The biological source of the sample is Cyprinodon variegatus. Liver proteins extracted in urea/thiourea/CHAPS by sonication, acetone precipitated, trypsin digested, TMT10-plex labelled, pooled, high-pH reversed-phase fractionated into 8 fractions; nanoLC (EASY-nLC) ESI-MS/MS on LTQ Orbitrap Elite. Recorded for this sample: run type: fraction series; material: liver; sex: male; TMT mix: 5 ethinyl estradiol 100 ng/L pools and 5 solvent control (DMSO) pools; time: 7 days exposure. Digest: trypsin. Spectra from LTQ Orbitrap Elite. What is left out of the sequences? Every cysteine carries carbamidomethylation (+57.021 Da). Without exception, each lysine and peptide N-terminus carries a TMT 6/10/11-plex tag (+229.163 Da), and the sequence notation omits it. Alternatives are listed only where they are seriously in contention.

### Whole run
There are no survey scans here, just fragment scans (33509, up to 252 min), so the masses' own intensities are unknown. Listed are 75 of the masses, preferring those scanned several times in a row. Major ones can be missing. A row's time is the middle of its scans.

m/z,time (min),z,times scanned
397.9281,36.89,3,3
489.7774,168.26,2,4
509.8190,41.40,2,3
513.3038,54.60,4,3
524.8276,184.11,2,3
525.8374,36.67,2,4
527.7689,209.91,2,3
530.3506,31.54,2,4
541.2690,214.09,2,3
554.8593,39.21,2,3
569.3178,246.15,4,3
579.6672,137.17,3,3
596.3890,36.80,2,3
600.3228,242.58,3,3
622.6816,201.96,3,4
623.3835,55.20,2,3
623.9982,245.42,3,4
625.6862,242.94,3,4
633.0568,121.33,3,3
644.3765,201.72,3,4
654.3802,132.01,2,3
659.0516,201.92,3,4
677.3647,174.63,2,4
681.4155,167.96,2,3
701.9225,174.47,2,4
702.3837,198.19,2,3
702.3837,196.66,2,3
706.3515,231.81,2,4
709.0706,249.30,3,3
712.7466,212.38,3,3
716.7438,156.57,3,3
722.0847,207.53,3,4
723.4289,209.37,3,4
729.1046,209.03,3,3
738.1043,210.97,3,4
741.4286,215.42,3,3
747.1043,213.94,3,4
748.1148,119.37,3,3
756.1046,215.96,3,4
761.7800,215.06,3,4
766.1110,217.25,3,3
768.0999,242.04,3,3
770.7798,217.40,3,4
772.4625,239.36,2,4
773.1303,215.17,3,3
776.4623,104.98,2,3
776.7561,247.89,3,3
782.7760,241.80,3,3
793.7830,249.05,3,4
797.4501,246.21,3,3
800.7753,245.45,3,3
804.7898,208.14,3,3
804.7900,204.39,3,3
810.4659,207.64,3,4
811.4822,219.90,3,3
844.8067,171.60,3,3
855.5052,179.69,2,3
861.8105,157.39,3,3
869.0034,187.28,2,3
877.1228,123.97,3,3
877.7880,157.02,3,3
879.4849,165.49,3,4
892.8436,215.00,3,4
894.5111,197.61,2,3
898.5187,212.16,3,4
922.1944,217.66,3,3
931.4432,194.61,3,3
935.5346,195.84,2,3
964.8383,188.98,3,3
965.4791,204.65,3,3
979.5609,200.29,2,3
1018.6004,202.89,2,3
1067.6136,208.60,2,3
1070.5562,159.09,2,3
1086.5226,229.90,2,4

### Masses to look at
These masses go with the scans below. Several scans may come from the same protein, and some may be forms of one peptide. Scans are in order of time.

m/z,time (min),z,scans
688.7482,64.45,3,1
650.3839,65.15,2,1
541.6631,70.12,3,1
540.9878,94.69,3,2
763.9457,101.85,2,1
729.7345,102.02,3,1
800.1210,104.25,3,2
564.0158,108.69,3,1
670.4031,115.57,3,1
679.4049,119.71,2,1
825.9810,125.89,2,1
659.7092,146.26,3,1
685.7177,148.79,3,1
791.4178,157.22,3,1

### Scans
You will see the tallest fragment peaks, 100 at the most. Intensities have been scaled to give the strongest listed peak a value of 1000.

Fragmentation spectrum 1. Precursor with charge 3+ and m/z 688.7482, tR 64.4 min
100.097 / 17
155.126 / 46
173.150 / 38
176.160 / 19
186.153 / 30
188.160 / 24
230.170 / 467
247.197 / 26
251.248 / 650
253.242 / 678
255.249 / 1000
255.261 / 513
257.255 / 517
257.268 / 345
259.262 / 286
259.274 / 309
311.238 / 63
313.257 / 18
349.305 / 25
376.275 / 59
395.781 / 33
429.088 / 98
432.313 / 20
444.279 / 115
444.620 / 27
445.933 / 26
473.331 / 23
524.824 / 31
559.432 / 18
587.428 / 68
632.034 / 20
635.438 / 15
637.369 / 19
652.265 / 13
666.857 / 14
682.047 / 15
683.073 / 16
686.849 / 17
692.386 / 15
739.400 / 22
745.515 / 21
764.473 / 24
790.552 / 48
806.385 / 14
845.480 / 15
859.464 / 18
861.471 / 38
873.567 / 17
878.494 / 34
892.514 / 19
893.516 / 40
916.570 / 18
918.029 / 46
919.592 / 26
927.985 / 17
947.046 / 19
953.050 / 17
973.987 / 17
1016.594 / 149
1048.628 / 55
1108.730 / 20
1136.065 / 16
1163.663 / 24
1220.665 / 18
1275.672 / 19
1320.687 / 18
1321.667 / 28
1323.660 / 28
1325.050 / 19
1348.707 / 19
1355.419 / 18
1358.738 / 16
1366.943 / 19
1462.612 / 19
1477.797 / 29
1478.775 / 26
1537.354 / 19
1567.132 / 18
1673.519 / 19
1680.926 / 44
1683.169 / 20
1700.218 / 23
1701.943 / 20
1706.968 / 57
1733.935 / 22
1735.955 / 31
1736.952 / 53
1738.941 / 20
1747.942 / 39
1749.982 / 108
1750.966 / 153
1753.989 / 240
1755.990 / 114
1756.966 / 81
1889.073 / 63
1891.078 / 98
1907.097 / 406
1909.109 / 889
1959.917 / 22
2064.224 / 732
Sequence: KWQDEEGKK
P(correct): 90%
Other candidates: nothing close
Protein: Large ribosomal subunit protein uL3 (A0A3Q2GKK8)
Peaks accounted for:
230.170  tag ion
376.275  y1
395.781  y3 2+
524.824  y5 2+
559.432  a1
587.428  b1
637.369  y7-H2O 2+
683.073  p-NH3 3+
739.400  y8 2+
745.515  a2
790.552  y3
873.567  a3
919.592  y4
1016.594  b4
1048.628  y5
1163.663  y6
1477.797  y8
2064.224  p

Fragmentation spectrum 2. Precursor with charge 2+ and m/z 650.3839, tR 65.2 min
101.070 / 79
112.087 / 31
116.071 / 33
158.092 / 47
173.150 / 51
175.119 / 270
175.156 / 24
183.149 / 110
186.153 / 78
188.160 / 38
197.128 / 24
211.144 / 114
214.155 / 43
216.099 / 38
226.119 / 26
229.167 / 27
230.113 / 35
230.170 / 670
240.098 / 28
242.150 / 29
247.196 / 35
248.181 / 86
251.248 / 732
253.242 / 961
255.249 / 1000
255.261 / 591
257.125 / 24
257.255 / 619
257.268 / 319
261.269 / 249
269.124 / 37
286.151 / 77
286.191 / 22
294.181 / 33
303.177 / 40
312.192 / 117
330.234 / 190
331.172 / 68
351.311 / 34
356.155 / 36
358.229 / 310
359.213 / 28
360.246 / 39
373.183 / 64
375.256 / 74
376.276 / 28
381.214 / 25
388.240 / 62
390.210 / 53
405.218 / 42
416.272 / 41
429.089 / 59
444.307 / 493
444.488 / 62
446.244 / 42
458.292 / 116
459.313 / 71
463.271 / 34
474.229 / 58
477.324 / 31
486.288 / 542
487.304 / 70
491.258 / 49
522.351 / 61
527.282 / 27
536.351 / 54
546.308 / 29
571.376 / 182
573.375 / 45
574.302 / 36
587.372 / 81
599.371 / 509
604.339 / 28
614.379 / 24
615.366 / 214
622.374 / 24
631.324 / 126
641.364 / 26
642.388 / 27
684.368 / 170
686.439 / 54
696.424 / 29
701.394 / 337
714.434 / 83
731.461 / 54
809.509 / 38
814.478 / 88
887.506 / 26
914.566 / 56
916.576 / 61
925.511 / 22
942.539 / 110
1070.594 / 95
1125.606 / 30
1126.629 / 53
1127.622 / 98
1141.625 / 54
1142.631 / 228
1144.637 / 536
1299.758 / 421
Sequence: QQIPITSQR
P(correct): 99%
Other candidates: nothing close
Protein: omega-amidase (A0A3Q2FXU1)
Peaks accounted for:
101.070  imm. Q
112.087  imm. R-NH3
158.092  y1-NH3
175.119  y1
230.170  tag ion
286.151  y2-NH3
294.181  int PIT-H2O
303.177  y2
312.192  int PIT
330.234  a1
358.229  b1
373.183  y3-NH3
390.210  y3
458.292  a2
474.229  y4-NH3
486.288  b2
491.258  y4
527.282  int PITSQ
571.376  a3
599.371  b3
604.339  y5
684.368  y6-NH3
696.424  b4
701.394  y6
809.509  b5
814.478  y7
925.511  y8-NH3
942.539  y8
1299.758  p

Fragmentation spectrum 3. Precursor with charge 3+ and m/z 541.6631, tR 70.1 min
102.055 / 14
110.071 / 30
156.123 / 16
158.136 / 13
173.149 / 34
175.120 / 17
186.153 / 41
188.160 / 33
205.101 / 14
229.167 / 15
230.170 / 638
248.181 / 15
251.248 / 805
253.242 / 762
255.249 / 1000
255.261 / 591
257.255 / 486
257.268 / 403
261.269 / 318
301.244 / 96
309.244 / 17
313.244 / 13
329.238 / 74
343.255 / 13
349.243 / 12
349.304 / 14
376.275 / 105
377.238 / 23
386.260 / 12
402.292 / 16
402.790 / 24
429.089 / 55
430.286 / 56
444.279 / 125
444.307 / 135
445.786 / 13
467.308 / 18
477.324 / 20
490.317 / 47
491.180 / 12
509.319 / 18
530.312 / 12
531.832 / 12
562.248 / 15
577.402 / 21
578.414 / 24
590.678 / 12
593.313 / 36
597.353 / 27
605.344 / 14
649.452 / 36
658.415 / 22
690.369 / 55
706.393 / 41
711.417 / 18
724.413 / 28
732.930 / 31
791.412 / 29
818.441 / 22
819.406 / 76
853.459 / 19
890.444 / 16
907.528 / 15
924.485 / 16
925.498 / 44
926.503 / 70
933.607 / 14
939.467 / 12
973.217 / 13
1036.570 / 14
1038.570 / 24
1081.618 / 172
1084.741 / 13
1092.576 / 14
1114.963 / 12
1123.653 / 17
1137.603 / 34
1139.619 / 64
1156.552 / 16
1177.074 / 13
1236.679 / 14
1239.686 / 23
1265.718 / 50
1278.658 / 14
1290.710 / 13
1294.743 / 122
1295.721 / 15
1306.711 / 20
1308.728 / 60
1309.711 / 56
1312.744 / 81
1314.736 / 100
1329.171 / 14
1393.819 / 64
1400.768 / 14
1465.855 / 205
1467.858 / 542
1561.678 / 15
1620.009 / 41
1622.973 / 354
Sequence: VTMEEAKK
P(correct): 90%
Other candidates: nothing close
Protein: choline-phosphate cytidylyltransferase (A0A3Q2EFL9)
Peaks accounted for:
102.055  imm. E
230.170  tag ion
301.244  a1
329.238  b1
376.275  y1
402.292  a2
402.790  y3 2+
430.286  b2
467.308  y4 2+
531.832  y5 2+
597.353  y6 2+
690.369  b4
791.412  a5
819.406  b5
890.444  b6
933.607  y4
1294.743  y7
1622.973  p

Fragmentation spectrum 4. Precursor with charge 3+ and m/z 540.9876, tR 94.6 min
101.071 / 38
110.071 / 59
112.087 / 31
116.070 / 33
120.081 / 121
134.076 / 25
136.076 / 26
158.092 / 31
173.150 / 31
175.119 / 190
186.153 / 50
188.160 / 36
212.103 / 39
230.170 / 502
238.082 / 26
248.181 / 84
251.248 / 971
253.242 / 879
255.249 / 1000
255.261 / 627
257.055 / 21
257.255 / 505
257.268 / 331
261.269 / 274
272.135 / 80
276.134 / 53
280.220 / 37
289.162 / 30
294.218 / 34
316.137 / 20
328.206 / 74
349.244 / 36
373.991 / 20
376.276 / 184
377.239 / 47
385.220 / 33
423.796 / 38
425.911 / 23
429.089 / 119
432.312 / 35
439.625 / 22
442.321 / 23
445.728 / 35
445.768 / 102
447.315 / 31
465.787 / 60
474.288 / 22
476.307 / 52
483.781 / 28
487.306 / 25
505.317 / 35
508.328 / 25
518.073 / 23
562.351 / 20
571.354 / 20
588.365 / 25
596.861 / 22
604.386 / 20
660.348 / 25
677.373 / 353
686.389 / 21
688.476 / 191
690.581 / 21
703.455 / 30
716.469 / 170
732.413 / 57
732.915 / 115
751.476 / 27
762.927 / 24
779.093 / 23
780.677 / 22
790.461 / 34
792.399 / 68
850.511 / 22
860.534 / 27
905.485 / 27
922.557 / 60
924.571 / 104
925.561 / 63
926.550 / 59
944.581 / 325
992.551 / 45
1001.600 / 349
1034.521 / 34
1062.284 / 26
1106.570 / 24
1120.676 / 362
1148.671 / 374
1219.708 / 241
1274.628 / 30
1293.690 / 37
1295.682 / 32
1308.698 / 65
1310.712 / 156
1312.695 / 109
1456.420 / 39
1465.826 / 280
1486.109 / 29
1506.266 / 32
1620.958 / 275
Sequence: KEIDGFALNR
P(correct): 99%
Other candidates: nothing close
Protein: Crystallin, lambda 1 (A0A3Q2D7C1)
Peaks accounted for:
112.087  imm. R-NH3
120.081  imm. F
158.092  y1-NH3
175.119  y1
230.170  tag ion
272.135  y2-NH3
276.134  int GFA
289.162  y2
294.218  b1 2+
385.220  y3-NH3
660.348  y6-NH3
677.373  y6
688.476  a2
716.469  b2
792.399  y7
905.485  y8
944.581  b4
1001.600  b5
1034.521  y9
1120.676  a6
1148.671  b6
1219.708  b7

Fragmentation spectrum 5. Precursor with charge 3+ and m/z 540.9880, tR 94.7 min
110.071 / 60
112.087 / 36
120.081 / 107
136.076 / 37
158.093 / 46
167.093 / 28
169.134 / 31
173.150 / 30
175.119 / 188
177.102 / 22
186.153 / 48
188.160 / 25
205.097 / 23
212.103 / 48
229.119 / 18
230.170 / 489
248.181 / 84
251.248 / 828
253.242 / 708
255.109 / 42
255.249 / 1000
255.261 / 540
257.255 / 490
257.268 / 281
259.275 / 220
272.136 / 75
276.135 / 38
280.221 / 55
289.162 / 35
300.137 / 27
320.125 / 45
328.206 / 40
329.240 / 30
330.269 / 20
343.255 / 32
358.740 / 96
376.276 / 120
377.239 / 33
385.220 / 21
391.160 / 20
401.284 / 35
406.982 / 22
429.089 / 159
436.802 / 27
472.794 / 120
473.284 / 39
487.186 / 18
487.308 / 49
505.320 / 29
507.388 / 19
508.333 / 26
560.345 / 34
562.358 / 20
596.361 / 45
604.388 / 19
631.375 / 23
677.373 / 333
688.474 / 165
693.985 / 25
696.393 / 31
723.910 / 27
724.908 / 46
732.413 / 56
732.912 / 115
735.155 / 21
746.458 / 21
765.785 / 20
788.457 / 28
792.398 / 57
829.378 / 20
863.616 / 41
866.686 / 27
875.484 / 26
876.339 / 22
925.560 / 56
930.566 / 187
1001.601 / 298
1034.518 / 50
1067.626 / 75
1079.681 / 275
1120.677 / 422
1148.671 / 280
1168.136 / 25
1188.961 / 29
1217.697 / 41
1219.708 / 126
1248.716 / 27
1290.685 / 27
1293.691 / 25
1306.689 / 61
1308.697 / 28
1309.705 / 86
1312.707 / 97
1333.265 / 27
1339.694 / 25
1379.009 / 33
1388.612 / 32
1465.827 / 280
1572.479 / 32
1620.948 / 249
The same precursor as scan 4 and at about the same time. The peaks in common include scan 4's b5, b6, b7, y1, y2, y6, y7 and y9.
Sequence: KEIDGFALNR
P(correct): 99%
Other candidates: nothing close
Protein: Crystallin, lambda 1 (A0A3Q2D7C1)
Peaks accounted for:
112.087  imm. R-NH3
120.081  imm. F
158.093  y1-NH3
175.119  y1
230.170  tag ion
272.136  y2-NH3
289.162  y2
358.740  b2 2+
385.220  y3-NH3
472.794  b4 2+
473.284  y4
677.373  y6
688.474  a2
792.398  y7
1001.601  b5
1034.518  y9
1120.677  a6
1148.671  b6
1219.708  b7
1620.948  p

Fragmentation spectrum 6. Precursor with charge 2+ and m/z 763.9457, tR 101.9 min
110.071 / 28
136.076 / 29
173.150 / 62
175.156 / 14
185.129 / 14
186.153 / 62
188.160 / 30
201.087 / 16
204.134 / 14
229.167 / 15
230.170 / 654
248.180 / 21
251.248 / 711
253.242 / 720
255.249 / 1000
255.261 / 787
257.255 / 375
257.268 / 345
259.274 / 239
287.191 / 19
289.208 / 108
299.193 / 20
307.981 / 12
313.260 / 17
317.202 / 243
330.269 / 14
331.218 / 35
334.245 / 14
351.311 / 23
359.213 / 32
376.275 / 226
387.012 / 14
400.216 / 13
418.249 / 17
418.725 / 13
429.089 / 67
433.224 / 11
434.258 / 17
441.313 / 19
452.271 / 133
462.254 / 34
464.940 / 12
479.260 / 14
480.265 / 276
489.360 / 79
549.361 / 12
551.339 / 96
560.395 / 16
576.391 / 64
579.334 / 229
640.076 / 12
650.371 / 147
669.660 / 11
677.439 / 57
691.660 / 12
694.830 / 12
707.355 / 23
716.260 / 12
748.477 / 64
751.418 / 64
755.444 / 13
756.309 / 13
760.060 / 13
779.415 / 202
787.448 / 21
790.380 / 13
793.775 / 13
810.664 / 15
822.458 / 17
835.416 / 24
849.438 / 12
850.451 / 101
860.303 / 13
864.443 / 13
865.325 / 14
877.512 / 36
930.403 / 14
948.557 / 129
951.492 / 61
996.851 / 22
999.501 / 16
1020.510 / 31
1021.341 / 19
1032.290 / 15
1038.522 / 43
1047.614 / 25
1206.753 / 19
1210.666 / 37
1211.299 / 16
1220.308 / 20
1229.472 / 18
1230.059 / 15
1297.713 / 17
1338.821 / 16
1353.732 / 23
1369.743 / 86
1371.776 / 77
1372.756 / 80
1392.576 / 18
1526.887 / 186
Sequence: SYVAEATSLK
P(correct): 99%
Other candidates: nothing close
Protein: Major facilitator superfamily domain containing 8 (A0A3Q2CDI7)
Peaks accounted for:
136.076  imm. Y
230.170  tag ion
289.208  a1
317.202  b1
376.275  y1
452.271  a2
462.254  b2-H2O
480.265  b2
489.360  y2
551.339  a3
576.391  y3
579.334  b3
650.371  b4
677.439  y4
748.477  y5
751.418  a5
779.415  b5
822.458  a6
850.451  b6
877.512  y6
948.557  y7
951.492  b7
1020.510  b8-H2O
1038.522  b8
1526.887  p

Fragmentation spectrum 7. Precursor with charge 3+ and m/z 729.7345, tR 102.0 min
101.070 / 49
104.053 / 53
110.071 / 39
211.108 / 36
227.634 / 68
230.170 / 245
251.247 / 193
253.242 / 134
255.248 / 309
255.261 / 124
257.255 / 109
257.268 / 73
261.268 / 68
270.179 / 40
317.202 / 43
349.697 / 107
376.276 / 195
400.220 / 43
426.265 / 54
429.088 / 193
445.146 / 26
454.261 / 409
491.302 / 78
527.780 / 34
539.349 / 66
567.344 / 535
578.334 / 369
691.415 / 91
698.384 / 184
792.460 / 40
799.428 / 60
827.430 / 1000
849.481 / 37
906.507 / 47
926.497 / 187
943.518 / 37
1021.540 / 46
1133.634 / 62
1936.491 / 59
Sequence: SHLMEVQLNGGTISDK
P(correct): 99%
Other candidates: nothing close
Protein: Large ribosomal subunit protein uL3 (A0A3Q2GKK8)
Peaks accounted for:
101.070  imm. Q
104.053  imm. M
110.071  imm. H
227.634  b2 2+
230.170  tag ion
317.202  b1
349.697  b4 2+
376.276  y1
426.265  a2
454.261  b2
491.302  y2
527.780  b7 2+
539.349  a3
567.344  b3
578.334  y3
691.415  y4
698.384  b4
792.460  y5
799.428  a5
827.430  b5
849.481  y6
906.507  y7
926.497  b6
1133.634  y9

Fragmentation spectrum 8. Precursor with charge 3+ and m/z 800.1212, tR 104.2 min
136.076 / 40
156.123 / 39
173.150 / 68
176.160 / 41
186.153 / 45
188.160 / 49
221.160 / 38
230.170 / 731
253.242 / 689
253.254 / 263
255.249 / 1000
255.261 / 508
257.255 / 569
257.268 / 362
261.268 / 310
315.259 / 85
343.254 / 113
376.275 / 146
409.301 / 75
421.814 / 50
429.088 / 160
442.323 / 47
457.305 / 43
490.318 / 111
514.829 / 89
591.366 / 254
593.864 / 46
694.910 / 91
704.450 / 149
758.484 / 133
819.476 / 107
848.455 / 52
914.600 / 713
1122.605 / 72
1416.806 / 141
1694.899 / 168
Sequence: LVKN[Deamidated]NASTEYDLTNK
P(correct): 85%
Other candidates: LVKNN[Deamidated]ASTEYDLTNK - 15%
The peaks do not settle the modification site.
Protein: Large ribosomal subunit protein uL3 (A0A3Q2GKK8)
Peaks accounted for (first sequence):
136.076  imm. Y
230.170  tag ion
315.259  a1
343.254  b1
376.275  y1
442.323  b2
490.318  y2
514.829  b5 2+
591.366  y3
593.864  b7 2+
704.450  y4
819.476  y5
914.600  b4
1416.806  b9
1694.899  b11

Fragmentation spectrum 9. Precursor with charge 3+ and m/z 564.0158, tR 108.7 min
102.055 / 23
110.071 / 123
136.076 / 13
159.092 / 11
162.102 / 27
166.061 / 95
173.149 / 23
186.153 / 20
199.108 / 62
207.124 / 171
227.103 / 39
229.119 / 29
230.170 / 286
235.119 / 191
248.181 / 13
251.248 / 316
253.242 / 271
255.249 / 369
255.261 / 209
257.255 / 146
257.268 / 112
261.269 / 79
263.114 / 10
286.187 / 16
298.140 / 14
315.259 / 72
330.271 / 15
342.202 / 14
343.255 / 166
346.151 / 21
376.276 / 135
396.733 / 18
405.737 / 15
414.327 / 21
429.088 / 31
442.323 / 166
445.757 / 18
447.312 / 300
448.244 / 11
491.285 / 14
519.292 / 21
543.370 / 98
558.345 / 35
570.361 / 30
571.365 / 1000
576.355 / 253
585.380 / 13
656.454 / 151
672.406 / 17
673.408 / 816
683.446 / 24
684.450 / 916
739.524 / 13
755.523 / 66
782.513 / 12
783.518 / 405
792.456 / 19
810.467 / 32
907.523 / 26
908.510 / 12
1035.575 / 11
Sequence: LVELVPHPEAK
P(correct): 99%
Other candidates: nothing close
Protein: Crystallin, lambda 1 (A0A3Q2D7C1)
Peaks accounted for:
102.055  imm. E
110.071  imm. H
199.108  int PE-CO
207.124  int PH-CO
227.103  int PE
229.119  int VE
230.170  tag ion
235.119  int PH
298.140  int PEA
315.259  a1
342.202  int VEL
343.255  b1
376.276  y1
396.733  y5-H2O 2+
405.737  y5 2+
414.327  a2
442.323  b2
447.312  y2
543.370  a3
558.345  p-NH3 3+
571.365  b3
576.355  y3
656.454  a4
673.408  y4
684.450  b4
755.523  a5
783.518  b5
792.456  y5-H2O
810.467  y5
907.523  y6

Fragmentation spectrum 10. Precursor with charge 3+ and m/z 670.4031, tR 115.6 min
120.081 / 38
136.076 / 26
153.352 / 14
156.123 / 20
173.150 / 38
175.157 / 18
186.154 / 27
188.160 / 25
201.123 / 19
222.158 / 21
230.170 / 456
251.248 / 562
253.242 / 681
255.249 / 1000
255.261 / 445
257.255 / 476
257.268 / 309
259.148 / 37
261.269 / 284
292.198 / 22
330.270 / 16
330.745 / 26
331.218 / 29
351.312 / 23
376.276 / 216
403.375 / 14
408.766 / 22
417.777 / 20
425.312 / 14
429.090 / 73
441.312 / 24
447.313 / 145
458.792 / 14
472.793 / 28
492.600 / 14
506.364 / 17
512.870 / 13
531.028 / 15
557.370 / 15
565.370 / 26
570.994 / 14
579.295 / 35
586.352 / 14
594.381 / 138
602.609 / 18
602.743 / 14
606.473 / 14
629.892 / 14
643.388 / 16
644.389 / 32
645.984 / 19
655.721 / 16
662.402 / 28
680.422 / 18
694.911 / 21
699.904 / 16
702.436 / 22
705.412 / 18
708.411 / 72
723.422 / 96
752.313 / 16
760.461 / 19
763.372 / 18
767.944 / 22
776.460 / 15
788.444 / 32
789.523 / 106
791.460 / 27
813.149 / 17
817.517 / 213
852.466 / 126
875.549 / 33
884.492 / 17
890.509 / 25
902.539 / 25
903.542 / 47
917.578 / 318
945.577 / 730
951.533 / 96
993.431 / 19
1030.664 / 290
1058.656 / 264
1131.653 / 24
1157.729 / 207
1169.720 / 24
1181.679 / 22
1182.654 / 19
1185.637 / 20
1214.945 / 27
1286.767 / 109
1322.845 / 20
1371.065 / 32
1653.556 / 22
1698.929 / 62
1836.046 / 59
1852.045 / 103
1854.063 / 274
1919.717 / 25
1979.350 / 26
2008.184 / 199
Sequence: TKEQIVEEFAK
P(correct): 99%
Other candidates: nothing close
Protein: Synaptotagmin binding, cytoplasmic RNA interacting protein, like (A0A3Q2G3H2)
Peaks accounted for:
120.081  imm. F
230.170  tag ion
331.218  b1
376.276  y1
447.313  y2
594.381  y3
699.904  b8-NH3 2+
705.412  y4-H2O
708.411  b8 2+
723.422  y4
789.523  a3
817.517  b3
852.466  y5
917.578  a4
945.577  b4
951.533  y6
1030.664  a5
1058.656  b5
1157.729  b6
1286.767  b7

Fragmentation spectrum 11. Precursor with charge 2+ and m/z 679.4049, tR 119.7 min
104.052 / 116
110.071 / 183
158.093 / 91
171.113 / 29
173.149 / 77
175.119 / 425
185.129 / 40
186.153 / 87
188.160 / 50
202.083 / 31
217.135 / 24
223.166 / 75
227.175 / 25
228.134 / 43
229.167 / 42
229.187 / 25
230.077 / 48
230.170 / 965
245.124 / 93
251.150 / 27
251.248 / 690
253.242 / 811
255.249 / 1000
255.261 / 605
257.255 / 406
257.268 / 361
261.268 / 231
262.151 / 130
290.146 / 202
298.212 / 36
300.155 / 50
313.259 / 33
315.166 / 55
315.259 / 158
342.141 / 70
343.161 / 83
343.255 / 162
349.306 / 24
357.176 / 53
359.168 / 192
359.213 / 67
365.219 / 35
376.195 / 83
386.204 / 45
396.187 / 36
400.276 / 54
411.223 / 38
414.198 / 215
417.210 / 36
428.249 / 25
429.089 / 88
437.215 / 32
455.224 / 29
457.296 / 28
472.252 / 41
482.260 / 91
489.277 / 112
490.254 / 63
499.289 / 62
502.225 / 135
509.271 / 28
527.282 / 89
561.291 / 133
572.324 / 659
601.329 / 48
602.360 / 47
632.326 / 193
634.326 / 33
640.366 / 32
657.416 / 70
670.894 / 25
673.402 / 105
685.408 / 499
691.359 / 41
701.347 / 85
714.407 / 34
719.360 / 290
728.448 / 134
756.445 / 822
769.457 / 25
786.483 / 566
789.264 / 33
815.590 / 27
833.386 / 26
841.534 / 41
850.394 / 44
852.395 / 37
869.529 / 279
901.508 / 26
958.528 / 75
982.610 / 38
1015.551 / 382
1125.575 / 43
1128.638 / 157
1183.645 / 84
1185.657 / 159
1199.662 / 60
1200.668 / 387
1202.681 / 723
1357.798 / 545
Sequence: LGGDLAIINSR
P(correct): 99%
Other candidates: nothing close
Protein: CD209 antigen-like protein A (A0A3Q2G6W0)
Peaks accounted for:
158.093  y1-NH3
175.119  y1
230.077  int GGD
230.170  tag ion
245.124  y2-NH3
262.151  y2
298.212  int LAI
300.155  int DLA
315.166  int INS
315.259  a1
343.161  int GGDL
343.255  b1
357.176  int GDLA
359.168  y3-NH3
376.195  y3
400.276  b2
428.249  int IINS
457.296  b3
472.252  y4-NH3
489.277  y4
572.324  b4
602.360  y5
657.416  a5
670.894  p-NH3 2+
673.402  y6
685.408  b5
728.448  a6
756.445  b6
769.457  y7-NH3
786.483  y7
841.534  a7
869.529  b7
901.508  y8
958.528  y9
982.610  b8
1015.551  y10
1357.798  p
Another precursor seems to contribute: EMAASMMIGELHPDDR [z=3] - y2 290.146, b2 490.254, y4 502.225, b3 561.291, b4 632.326, b5 719.360, b6 850.394

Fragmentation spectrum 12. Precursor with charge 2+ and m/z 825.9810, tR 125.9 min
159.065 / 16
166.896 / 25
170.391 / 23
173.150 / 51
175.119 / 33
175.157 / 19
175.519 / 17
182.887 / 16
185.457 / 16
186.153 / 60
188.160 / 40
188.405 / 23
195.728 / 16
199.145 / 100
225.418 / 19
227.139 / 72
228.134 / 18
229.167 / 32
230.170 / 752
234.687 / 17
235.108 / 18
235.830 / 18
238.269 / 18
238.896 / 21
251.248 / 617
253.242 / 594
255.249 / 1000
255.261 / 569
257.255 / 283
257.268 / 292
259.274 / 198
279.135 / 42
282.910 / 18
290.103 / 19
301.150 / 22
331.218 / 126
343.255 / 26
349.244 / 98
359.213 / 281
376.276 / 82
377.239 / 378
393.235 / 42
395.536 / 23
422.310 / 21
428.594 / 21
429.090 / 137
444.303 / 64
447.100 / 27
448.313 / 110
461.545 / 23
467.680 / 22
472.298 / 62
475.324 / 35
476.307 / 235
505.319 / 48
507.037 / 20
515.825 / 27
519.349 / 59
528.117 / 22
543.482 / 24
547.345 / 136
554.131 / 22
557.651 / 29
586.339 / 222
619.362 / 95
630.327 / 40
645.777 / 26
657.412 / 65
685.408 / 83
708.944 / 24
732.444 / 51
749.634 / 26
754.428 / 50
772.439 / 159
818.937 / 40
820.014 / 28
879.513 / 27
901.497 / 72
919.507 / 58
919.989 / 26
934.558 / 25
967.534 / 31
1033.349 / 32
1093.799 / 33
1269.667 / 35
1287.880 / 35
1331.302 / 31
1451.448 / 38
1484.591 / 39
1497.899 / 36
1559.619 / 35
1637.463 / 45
Sequence: ELNVSFINEK
P(correct): 99%
Other candidates: nothing close
Protein: choline-phosphate cytidylyltransferase (A0A3Q2EFL9)
Peaks accounted for:
230.170  tag ion
331.218  a1
359.213  b1
376.276  y1
444.303  a2
472.298  b2
505.319  y2
586.339  b3
619.362  y3
657.412  a4
685.408  b4
732.444  y4
754.428  b5-H2O
772.439  b5
879.513  y5
901.497  b6-H2O
919.507  b6

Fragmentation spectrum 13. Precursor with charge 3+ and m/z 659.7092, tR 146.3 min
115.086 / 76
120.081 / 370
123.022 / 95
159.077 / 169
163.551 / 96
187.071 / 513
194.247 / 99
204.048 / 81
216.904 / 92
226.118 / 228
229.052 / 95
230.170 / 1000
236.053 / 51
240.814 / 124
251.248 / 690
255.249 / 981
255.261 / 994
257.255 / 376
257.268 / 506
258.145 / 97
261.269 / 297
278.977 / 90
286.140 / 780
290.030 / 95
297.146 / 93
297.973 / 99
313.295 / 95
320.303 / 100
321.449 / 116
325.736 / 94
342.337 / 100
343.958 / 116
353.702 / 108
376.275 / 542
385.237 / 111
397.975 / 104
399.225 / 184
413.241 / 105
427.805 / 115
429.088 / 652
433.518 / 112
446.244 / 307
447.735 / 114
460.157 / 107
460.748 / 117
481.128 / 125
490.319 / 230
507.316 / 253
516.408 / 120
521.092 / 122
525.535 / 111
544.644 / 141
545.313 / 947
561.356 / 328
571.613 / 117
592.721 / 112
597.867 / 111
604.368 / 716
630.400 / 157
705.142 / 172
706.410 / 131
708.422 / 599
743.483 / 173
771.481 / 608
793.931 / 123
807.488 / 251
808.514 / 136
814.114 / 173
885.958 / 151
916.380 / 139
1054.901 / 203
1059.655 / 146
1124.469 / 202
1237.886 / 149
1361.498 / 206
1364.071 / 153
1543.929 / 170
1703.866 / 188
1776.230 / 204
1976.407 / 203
Sequence: DTVLLPQTEFPMK
P(correct): 75%
Other candidates: nothing close
Protein: Isoleucine--tRNA ligase, mitochondrial (A0A3Q2FL69), if the peptide is right
Peaks accounted for:
120.081  imm. F
230.170  tag ion
376.275  y1
446.244  b2
507.316  y2
545.313  b3
604.368  y3
743.483  a5
771.481  b5

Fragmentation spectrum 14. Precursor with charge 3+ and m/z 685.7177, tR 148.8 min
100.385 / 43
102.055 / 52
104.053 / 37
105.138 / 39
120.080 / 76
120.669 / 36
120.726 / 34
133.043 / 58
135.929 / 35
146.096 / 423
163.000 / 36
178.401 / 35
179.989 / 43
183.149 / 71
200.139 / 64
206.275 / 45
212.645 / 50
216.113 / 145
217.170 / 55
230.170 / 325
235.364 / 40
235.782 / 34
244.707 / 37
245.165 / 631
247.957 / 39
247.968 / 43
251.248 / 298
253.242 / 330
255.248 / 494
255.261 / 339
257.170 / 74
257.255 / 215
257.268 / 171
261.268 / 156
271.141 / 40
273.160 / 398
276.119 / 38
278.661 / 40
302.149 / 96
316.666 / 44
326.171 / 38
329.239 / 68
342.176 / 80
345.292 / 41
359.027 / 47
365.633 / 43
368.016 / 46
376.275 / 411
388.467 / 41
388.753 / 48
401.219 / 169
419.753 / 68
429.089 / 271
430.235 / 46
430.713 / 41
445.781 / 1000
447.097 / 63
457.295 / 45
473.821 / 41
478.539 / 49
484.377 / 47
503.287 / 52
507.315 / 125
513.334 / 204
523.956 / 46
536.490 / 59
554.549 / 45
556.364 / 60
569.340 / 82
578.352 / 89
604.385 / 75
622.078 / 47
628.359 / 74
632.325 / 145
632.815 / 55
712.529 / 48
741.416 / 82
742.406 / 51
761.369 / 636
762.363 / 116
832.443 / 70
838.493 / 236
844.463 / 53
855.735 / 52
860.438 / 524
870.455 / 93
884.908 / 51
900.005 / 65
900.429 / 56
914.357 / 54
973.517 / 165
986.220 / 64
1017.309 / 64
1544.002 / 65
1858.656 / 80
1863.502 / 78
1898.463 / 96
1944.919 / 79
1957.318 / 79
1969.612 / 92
Sequence: CIEEVIMIPLDHK
P(correct): 99%
Other candidates: nothing close
Protein: 6-pyruvoyl tetrahydrobiopterin synthase (A0A3Q2ECT9)
Peaks accounted for:
102.055  imm. E
104.053  imm. M
133.043  imm. C(cam)
230.170  tag ion
257.170  y2 2+
326.171  int PLD
376.275  y1
419.753  y5 2+
503.287  b2
513.334  y2
628.359  y3
632.325  b3
761.369  b4
832.443  a5
838.493  y5
860.438  b5
973.517  b6

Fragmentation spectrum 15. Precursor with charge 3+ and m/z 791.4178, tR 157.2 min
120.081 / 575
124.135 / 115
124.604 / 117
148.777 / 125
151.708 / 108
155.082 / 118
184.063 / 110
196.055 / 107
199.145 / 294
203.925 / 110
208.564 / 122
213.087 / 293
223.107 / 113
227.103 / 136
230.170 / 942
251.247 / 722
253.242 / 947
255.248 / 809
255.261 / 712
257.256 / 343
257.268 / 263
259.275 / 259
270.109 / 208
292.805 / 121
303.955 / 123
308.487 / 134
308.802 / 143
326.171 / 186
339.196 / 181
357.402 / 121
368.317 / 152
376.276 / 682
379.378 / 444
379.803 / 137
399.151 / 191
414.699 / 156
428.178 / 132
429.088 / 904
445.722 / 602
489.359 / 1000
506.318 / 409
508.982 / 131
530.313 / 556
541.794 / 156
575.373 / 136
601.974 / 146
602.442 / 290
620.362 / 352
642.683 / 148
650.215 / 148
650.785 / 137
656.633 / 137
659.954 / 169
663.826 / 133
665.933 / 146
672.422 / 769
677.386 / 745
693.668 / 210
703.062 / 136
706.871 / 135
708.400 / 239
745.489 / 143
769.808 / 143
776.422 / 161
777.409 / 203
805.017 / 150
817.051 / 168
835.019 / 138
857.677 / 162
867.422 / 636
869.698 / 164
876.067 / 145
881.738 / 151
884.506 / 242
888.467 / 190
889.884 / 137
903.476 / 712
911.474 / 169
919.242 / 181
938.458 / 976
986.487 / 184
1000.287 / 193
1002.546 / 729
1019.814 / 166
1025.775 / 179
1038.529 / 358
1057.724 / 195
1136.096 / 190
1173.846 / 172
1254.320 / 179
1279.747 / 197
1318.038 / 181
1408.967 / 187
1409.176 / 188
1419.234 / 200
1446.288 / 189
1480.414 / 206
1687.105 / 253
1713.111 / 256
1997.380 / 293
Sequence: LYNSCAVFGPDGEMILK
P(correct): 90%
Other candidates: nothing close
Protein: omega-amidase (A0A3Q2FXU1)
Peaks accounted for:
120.081  imm. F
230.170  tag ion
376.276  y1
489.359  y2
506.318  b2
602.442  y3
620.362  b3
867.422  b5
938.458  b6

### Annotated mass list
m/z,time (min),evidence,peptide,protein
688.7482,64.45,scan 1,KWQDEEGKK,Large ribosomal subunit protein uL3 (A0A3Q2GKK8)
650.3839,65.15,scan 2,QQIPITSQR,omega-amidase (A0A3Q2FXU1)
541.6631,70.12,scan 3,VTMEEAKK,choline-phosphate cytidylyltransferase (A0A3Q2EFL9)
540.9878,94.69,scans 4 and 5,KEIDGFALNR,"Crystallin, lambda 1 (A0A3Q2D7C1)"
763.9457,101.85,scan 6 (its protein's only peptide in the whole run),SYVAEATSLK,Major facilitator superfamily domain containing 8 (A0A3Q2CDI7) (rests on one peptide)
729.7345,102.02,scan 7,SHLMEVQLNGGTISDK,Large ribosomal subunit protein uL3 (A0A3Q2GKK8)
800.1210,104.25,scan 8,LVKN[Deamidated]NASTEYDLTNK (site uncertain),Large ribosomal subunit protein uL3 (A0A3Q2GKK8)
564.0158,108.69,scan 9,LVELVPHPEAK,"Crystallin, lambda 1 (A0A3Q2D7C1)"
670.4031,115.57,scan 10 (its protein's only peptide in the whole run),TKEQIVEEFAK,"Synaptotagmin binding, cytoplasmic RNA interacting protein, like (A0A3Q2G3H2) (rests on one peptide)"
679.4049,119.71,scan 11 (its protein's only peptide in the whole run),LGGDLAIINSR,CD209 antigen-like protein A (A0A3Q2G6W0) (rests on one peptide)
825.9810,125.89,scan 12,ELNVSFINEK,choline-phosphate cytidylyltransferase (A0A3Q2EFL9)
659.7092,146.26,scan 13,DTVLLPQTEFPMK (uncertain),"Isoleucine--tRNA ligase, mitochondrial (A0A3Q2FL69), if the peptide is right"
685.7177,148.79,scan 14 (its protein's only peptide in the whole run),CIEEVIMIPLDHK,6-pyruvoyl tetrahydrobiopterin synthase (A0A3Q2ECT9) (rests on one peptide)
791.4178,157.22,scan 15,LYNSCAVFGPDGEMILK,omega-amidase (A0A3Q2FXU1)

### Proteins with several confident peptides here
- Scans 1, 7 and 8: 3 peptides of Large ribosomal subunit protein uL3 (A0A3Q2GKK8). These scans cover residues 136-144, 178-193 and 298-312 of its 403 residues.
- Scans 2 and 15: 2 peptides of omega-amidase (A0A3Q2FXU1). These scans cover residues 100-116 and 263-271 of its 283 residues.
- Scans 3 and 12: 2 peptides of choline-phosphate cytidylyltransferase (A0A3Q2EFL9). These scans cover residues 61-68 and 228-237 of its 372 residues.
- Scans 4, 5 and 9: 2 peptides of Crystallin, lambda 1 (A0A3Q2D7C1). These scans cover residues 130-140 and 163-172 of its 292 residues.